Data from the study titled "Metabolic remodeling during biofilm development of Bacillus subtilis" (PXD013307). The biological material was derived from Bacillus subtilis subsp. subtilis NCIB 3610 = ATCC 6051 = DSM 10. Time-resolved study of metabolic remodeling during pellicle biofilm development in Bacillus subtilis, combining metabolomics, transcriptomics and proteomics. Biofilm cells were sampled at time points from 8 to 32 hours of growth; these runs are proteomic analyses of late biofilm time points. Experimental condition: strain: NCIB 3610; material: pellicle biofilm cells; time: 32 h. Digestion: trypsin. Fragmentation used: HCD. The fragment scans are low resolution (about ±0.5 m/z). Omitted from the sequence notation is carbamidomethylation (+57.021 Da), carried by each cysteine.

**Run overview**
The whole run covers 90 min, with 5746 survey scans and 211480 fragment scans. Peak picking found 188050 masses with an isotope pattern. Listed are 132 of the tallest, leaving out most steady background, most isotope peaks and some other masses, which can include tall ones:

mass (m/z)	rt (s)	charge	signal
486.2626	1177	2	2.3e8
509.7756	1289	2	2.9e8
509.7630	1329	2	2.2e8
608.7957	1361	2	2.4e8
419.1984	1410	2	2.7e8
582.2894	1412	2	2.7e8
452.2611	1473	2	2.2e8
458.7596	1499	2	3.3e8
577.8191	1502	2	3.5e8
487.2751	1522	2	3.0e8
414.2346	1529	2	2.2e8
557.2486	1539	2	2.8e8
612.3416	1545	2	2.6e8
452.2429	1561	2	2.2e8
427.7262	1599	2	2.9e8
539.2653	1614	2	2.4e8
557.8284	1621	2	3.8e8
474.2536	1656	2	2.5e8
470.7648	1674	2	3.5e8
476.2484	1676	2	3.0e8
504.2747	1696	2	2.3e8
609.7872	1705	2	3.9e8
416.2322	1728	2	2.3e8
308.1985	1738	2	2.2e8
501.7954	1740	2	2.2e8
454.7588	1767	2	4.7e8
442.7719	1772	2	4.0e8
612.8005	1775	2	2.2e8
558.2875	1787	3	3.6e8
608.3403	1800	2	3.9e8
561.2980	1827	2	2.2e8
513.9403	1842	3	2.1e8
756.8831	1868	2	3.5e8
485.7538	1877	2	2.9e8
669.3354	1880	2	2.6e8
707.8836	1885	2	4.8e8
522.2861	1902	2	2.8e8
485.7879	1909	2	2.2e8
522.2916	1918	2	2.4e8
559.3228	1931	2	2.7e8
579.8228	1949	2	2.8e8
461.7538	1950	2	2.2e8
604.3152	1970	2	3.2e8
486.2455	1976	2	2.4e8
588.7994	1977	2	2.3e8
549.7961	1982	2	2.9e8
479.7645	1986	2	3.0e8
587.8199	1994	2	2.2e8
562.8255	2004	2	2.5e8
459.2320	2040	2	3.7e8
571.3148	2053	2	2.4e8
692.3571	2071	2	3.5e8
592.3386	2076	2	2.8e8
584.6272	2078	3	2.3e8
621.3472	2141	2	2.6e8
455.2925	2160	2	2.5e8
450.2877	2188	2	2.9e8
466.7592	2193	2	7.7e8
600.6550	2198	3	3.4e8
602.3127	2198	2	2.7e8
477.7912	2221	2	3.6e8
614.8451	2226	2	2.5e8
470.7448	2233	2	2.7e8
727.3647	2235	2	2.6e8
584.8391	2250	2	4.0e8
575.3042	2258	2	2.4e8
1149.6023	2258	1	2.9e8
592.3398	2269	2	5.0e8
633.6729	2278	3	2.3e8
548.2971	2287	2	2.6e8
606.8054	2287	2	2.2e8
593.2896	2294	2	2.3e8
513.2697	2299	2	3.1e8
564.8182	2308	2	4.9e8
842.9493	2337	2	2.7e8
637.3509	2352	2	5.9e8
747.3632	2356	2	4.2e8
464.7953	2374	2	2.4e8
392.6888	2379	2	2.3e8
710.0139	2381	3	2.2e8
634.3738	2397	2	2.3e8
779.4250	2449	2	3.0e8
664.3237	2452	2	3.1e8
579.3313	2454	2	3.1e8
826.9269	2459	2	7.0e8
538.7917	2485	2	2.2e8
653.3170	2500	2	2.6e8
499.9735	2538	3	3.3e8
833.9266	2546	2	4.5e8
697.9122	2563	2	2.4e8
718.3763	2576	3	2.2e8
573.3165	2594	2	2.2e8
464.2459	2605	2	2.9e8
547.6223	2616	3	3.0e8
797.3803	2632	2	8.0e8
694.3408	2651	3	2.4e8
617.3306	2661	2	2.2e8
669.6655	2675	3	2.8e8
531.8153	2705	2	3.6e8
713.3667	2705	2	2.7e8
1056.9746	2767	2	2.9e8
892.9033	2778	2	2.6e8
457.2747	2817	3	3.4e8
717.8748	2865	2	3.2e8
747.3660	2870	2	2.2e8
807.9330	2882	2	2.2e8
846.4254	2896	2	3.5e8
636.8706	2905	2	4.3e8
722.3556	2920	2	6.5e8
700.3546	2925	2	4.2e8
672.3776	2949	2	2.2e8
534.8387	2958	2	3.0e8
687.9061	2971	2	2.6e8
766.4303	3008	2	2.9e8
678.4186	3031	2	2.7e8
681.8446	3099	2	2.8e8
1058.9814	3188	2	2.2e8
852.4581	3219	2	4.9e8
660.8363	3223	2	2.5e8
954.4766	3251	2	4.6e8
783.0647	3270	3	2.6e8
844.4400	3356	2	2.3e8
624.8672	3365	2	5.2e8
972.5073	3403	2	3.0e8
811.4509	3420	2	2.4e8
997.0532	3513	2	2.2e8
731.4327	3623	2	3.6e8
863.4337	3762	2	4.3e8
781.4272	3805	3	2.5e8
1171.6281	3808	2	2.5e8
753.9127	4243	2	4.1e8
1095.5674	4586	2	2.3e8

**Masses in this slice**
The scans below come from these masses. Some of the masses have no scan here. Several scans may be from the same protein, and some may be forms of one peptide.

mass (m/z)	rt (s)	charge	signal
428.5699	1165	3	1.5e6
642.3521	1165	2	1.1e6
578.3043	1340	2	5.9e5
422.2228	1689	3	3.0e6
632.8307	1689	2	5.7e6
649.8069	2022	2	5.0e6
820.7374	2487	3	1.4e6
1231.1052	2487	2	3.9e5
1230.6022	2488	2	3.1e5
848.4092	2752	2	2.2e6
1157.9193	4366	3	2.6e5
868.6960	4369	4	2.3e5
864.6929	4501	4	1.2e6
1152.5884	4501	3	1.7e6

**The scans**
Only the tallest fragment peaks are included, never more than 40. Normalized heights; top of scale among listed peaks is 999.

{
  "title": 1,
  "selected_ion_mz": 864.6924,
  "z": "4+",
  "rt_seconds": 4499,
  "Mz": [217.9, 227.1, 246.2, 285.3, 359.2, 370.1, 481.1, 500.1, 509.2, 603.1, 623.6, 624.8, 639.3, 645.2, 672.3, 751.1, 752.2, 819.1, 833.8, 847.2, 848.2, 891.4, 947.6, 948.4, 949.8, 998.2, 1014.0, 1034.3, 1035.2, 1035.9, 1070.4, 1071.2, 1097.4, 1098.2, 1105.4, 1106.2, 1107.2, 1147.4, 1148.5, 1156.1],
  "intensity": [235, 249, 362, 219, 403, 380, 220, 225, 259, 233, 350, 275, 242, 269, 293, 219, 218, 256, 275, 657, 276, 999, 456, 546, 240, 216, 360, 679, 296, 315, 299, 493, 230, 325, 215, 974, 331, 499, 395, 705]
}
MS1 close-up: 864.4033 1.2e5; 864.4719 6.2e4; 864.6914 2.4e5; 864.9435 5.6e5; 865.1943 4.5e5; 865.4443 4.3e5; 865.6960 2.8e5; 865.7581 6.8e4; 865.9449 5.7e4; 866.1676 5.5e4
Peptide matches:
* IGAQSMTESEIVANMIAQLIEHDTDLNTALVK - 90%
Protein: Glycine betaine/carnitine/choline-binding protein OpuCC (opuCC, O32243)
What each peak is:
y2	246.2
y3	359.2
b4	370.1
y6	645.2
y16^2+	891.4
y17^2+	947.6
b10	1034.3
b10 isotope	1035.2
y19^2+	1070.4
y20^2+	1105.4
b11	1147.4
b11 isotope	1148.5

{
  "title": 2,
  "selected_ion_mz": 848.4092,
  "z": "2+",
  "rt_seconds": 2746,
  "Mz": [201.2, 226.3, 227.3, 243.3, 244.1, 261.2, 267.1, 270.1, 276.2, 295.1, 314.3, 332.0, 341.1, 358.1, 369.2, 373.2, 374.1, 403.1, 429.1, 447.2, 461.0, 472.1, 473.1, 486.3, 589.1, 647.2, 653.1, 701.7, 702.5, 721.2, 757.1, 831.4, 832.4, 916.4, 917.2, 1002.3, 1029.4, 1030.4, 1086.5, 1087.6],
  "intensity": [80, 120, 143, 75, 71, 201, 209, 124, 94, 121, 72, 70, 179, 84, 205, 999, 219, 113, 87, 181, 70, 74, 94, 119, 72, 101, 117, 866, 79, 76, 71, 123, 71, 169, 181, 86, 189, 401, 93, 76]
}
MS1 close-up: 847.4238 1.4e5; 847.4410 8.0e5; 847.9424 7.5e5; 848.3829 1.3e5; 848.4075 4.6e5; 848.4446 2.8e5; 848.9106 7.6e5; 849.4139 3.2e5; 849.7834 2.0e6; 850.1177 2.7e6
Peptide matches:
* FFPPYDCSPVIPEK - 80%
Protein: Glycine betaine/carnitine/choline-binding protein OpuCC (opuCC, O32243), if the peptide is right
What each peak is:
a2	267.1
y2	276.2
b2	295.1
y3	373.2
y4	486.3
y11^2+	653.1
y12^2+	701.7

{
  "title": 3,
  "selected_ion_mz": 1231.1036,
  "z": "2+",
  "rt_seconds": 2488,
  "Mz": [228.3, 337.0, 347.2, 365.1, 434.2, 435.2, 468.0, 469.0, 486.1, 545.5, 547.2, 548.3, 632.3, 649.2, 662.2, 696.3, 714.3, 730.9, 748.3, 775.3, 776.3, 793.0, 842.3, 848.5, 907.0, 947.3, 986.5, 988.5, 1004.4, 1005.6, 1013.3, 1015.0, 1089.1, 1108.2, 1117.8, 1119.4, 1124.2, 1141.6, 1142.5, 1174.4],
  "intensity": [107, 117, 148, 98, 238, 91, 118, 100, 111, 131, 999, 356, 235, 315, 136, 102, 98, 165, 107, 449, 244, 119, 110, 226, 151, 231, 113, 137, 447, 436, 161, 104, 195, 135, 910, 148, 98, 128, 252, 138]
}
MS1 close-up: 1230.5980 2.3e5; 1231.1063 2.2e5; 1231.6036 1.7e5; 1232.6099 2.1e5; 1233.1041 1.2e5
Peptide matches:
* NLGSNYVQHQAMLGGDIDISATR as its M+1 isotope - 90%
Protein: Glycine betaine/carnitine/choline-binding protein OpuCC (opuCC, O32243)
What each peak is:
y3	347.2
y4	434.2
y4 isotope	435.2
b5-H2O	468.0
b5	486.1
y5	547.2
y5 isotope	548.3
b6-NH3	632.3
b6	649.2
y6	662.2
b7	748.3
y7	775.3
y7 isotope	776.3
y15^2+	793.0
y9	947.3
y10-H2O	986.5
y10	1004.4
b9	1013.3
y11	1117.8
b10-NH3	1124.2
b10	1141.6

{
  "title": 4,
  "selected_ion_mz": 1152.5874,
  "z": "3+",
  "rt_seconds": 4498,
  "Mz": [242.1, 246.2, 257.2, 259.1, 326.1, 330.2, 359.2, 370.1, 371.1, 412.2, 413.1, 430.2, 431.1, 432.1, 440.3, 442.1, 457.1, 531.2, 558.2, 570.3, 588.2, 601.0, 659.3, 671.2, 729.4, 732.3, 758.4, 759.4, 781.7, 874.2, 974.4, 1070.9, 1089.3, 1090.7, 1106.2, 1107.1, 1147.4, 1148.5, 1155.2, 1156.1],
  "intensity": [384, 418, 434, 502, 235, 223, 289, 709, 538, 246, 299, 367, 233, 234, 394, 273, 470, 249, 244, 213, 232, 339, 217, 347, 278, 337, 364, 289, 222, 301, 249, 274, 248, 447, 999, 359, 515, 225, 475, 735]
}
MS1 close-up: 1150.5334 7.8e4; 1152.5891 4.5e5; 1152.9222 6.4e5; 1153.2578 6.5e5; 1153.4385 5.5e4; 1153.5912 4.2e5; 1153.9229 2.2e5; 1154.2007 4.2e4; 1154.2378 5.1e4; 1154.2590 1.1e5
Same neutral mass as scan 1, at another charge and at about the same time. Recurring here: that scan's b4, b11, y2 and y3.
Peptide matches:
* IGAQSMTESEIVANMIAQLIEHDTDLNTALVK - 90%
Protein: Glycine betaine/carnitine/choline-binding protein OpuCC (opuCC, O32243)
What each peak is:
b3	242.1
y2	246.2
y3	359.2
b4	370.1
y4-H2O	412.2
y4-NH3	413.1
y4	430.2
b5	457.1
y5	531.2
b6-H2O	570.3
b6	588.2
b13^2+	659.3
y7	758.4
b17^2+	874.2
y9	974.4
b11	1147.4
b11 isotope	1148.5
y21^2+	1155.2

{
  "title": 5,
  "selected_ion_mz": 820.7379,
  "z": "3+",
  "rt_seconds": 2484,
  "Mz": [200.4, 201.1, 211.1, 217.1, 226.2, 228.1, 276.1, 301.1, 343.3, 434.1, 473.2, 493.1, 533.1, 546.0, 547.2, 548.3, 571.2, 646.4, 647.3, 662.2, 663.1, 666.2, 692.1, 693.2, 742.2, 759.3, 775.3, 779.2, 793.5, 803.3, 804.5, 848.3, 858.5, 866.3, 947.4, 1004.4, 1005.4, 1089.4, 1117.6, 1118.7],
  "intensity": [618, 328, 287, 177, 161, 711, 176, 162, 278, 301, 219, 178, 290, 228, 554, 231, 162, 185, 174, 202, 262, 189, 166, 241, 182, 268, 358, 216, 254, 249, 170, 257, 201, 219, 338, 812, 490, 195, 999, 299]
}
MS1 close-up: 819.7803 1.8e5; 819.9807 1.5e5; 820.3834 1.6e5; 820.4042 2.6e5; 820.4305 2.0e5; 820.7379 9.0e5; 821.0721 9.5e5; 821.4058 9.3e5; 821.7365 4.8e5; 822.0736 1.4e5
Peptide matches:
* NLGSNYVQHQAMLGGDIDISATR - 90%
Protein: Glycine betaine/carnitine/choline-binding protein OpuCC (opuCC, O32243)
What each peak is:
b2-NH3	211.1
b2	228.1
y2	276.1
y4	434.1
y5	547.2
y5 isotope	548.3
b10^2+	571.2
y6	662.2
y7	775.3
b8-H2O	858.5
y9	947.4
y10	1004.4
y10 isotope	1005.4
y11	1117.6
y11 isotope	1118.7

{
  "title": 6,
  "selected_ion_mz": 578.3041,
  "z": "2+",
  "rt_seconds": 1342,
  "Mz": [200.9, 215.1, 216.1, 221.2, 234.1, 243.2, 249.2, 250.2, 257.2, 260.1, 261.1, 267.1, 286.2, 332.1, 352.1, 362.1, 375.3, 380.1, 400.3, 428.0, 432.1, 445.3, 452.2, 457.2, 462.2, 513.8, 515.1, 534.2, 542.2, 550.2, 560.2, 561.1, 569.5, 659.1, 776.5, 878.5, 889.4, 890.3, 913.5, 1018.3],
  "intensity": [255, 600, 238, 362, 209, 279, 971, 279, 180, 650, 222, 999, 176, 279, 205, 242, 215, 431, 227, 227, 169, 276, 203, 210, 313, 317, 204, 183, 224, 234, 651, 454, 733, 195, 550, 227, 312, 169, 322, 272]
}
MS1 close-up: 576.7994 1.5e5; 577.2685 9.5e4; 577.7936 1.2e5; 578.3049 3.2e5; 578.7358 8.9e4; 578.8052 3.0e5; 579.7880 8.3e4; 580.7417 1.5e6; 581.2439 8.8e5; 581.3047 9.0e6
Peptide matches:
* EHINTVSDLK - 99%
Protein: Glycine betaine/carnitine/choline-binding protein OpuCC (opuCC, O32243)
What each peak is:
y2	260.1
b2	267.1
y6^2+	332.1
a3	352.1
b3-H2O	362.1
y3	375.3
b3	380.1
y8^2+	445.3
y4	462.2
y9^2+	513.8
precursor-H2O^2+	569.5
y7	776.5
y8	889.4
y8 isotope	890.3

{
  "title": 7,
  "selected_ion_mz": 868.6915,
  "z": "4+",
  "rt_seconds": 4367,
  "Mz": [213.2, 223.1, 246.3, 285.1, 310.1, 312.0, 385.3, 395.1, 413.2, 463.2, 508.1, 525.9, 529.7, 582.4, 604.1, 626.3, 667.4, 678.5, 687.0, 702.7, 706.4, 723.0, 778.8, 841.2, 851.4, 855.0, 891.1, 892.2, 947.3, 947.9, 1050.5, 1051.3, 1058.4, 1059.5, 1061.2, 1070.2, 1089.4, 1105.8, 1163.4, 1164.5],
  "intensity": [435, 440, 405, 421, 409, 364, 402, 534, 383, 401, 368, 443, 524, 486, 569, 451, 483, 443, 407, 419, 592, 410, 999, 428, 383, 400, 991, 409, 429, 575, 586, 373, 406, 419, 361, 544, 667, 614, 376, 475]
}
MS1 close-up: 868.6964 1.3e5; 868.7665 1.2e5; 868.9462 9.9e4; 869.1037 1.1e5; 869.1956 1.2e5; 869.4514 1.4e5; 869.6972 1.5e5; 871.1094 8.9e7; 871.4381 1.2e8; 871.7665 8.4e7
Relative to scan 1, this peptide measures about 16.00 Da heavier. Shared peaks include scan 1's y2, y16^2+, y17^2+, y19^2+ and y20^2+. Moved by the same mass: that scan's b10 to 1050.5, b11 to 1163.4.
Peptide matches:
* IGAQSM(ox)TESEIVANMIAQLIEHDTDLNTALVK - 90%
Protein: Glycine betaine/carnitine/choline-binding protein OpuCC (opuCC, O32243)
What each peak is:
y2	246.3
b6	604.1
y23^3+	851.4
y16^2+	891.1
y17^2+	947.9
b10	1050.5
b20^2+	1059.5
y19^2+	1070.2
y10	1089.4
y20^2+	1105.8
b11	1163.4

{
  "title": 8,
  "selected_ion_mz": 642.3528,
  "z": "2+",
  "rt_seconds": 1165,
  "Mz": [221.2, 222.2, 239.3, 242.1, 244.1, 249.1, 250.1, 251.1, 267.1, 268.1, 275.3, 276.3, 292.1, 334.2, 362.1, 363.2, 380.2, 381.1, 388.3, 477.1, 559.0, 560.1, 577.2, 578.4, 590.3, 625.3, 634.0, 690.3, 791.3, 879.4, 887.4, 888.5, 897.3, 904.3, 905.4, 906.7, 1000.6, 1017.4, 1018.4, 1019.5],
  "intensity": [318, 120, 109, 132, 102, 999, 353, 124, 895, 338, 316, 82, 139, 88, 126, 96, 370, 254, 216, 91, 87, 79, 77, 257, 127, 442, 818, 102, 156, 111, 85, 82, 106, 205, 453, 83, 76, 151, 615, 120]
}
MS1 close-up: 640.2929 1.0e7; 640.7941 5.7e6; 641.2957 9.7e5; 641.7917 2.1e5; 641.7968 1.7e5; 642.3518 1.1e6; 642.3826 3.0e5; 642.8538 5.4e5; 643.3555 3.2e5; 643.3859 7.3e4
Compared with scan 6, this peptide measures about 128.10 Da heavier. Recurring here: scan 6's b2 and b3. Shifted by that mass: that scan's y2 to 388.3 (y3 here), y4 to 590.3 (y5 here), y7 to 904.3 (y8 here).
Peptide matches:
* EHINTVSDLKK - 99%
Protein: Glycine betaine/carnitine/choline-binding protein OpuCC (opuCC, O32243)
What each peak is:
b2-H2O	249.1
b2	267.1
y2	275.3
b3-H2O	362.1
b3	380.2
y3	388.3
b4-NH3	477.1
b5-H2O	577.2
y5	590.3
b8-NH3	879.4
y8-NH3	887.4
y8	904.3
y9-NH3	1000.6

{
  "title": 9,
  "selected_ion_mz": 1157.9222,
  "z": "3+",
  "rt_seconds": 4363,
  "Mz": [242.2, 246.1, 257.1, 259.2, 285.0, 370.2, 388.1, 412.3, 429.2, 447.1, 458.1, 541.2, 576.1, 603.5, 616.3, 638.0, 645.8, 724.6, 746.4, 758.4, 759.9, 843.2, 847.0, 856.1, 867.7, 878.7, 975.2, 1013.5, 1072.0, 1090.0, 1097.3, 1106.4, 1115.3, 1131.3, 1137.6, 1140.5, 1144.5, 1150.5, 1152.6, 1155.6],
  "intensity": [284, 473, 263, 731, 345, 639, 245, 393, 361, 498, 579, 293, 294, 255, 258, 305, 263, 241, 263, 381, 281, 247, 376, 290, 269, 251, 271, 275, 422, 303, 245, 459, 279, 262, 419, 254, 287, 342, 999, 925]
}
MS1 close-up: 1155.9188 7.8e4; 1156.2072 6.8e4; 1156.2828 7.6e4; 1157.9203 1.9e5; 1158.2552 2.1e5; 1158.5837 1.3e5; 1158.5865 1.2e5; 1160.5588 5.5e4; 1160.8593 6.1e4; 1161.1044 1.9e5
Relative to scan 4, this peptide measures about 16.00 Da heavier. Shared peaks include scan 4's b3, b4, y2, y7 and y21^2+.
Peptide matches:
* IGAQSM(ox)TESEIVANMIAQLIEHDTDLNTALVK - 65%
* IGAQSMTESEIVANM(ox)IAQLIEHDTDLNTALVK - 20%
Protein: Glycine betaine/carnitine/choline-binding protein OpuCC (opuCC, O32243)
What each peak is (first sequence):
b3	242.2
y2	246.1
b4	370.2
y4-H2O	412.3
y7	758.4
y18^2+	1013.5
y21^2+	1155.6

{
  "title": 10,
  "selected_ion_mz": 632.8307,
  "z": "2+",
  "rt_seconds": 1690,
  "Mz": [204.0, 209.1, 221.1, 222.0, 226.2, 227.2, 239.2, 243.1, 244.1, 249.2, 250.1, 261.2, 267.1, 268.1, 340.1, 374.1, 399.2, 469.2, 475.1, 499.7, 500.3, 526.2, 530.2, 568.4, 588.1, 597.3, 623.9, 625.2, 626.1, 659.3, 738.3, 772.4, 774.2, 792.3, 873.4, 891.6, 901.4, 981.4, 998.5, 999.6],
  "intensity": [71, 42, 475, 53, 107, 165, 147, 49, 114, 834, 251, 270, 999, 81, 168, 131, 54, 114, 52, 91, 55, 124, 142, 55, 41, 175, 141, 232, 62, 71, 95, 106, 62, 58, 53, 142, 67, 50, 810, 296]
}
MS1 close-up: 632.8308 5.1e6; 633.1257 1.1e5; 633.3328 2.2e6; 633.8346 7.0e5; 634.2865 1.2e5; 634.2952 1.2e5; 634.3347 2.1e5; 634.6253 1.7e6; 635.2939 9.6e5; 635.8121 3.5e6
Peptide matches:
* EHPELEGVINK - 99%
Protein: Glycine betaine/carnitine/choline-binding protein OpuCC (opuCC, O32243)
What each peak is:
y2-H2O	243.1
y2-NH3	244.1
b2-H2O	249.2
y2	261.2
b2	267.1
y3	374.1
b4-H2O	475.1
y9^2+	499.7
y5	530.2
y10^2+	568.4
b5-H2O	588.1
precursor-H2O^2+	623.9
y6	659.3
y7	772.4
b7-H2O	774.2
b7	792.3
b8-H2O	873.4
y8	901.4
y9-NH3	981.4
y9	998.5
y9 isotope	999.6

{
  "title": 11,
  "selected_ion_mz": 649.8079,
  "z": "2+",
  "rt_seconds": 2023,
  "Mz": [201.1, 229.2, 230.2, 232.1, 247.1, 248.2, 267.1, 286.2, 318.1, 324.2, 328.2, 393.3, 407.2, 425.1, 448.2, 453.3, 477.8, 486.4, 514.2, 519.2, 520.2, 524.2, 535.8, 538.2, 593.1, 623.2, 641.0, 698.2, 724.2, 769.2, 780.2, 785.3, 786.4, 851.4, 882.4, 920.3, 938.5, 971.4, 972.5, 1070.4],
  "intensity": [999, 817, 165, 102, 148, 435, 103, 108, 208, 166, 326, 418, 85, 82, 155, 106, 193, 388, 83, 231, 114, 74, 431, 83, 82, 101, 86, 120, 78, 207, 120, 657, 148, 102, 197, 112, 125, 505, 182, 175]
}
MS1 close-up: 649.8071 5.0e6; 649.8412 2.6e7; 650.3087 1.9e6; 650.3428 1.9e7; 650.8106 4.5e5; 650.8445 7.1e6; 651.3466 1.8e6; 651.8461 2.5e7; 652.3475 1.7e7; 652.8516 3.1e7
Peptide matches:
* MDAVLAYSTDGR - 99%
Protein: Glycine betaine/carnitine/choline-binding protein OpuCC (opuCC, O32243)
What each peak is:
b2-H2O	229.2
y2	232.1
b2	247.1
b3	318.1
y4	448.2
precursor-H2O^2+	641.0
y6	698.2
y7	769.2
b8	851.4
y8	882.4

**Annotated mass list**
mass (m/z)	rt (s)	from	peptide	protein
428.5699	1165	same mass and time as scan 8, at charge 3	EHINTVSDLKK	opuCC
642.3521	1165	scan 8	EHINTVSDLKK	opuCC
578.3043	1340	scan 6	EHINTVSDLK	opuCC
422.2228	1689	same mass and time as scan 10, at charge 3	EHPELEGVINK	opuCC
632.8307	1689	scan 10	EHPELEGVINK	opuCC
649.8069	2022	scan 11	MDAVLAYSTDGR	opuCC
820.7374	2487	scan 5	NLGSNYVQHQAMLGGDIDISATR	opuCC
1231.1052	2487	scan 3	NLGSNYVQHQAMLGGDIDISATR as its M+1 isotope	opuCC
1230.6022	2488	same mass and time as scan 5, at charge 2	NLGSNYVQHQAMLGGDIDISATR	opuCC
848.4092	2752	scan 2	FFPPYDCSPVIPEK (uncertain)	opuCC, if the peptide is right
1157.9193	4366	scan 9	IGAQSM(ox)TESEIVANMIAQLIEHDTDLNTALVK (site uncertain)	opuCC
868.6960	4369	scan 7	IGAQSM(ox)TESEIVANMIAQLIEHDTDLNTALVK	opuCC
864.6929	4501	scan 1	IGAQSMTESEIVANMIAQLIEHDTDLNTALVK	opuCC
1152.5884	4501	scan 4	IGAQSMTESEIVANMIAQLIEHDTDLNTALVK	opuCC

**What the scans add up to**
- Scans 1, 3, 4, 5, 6, 7, 8, 9, 10 and 11: 6 peptides of Glycine betaine/carnitine/choline-binding protein OpuCC (opuCC, O32243). These scans cover residues 36-90, 149-159, 211-222 and 254-264 of its 303 residues. Scan 2 may belong here too.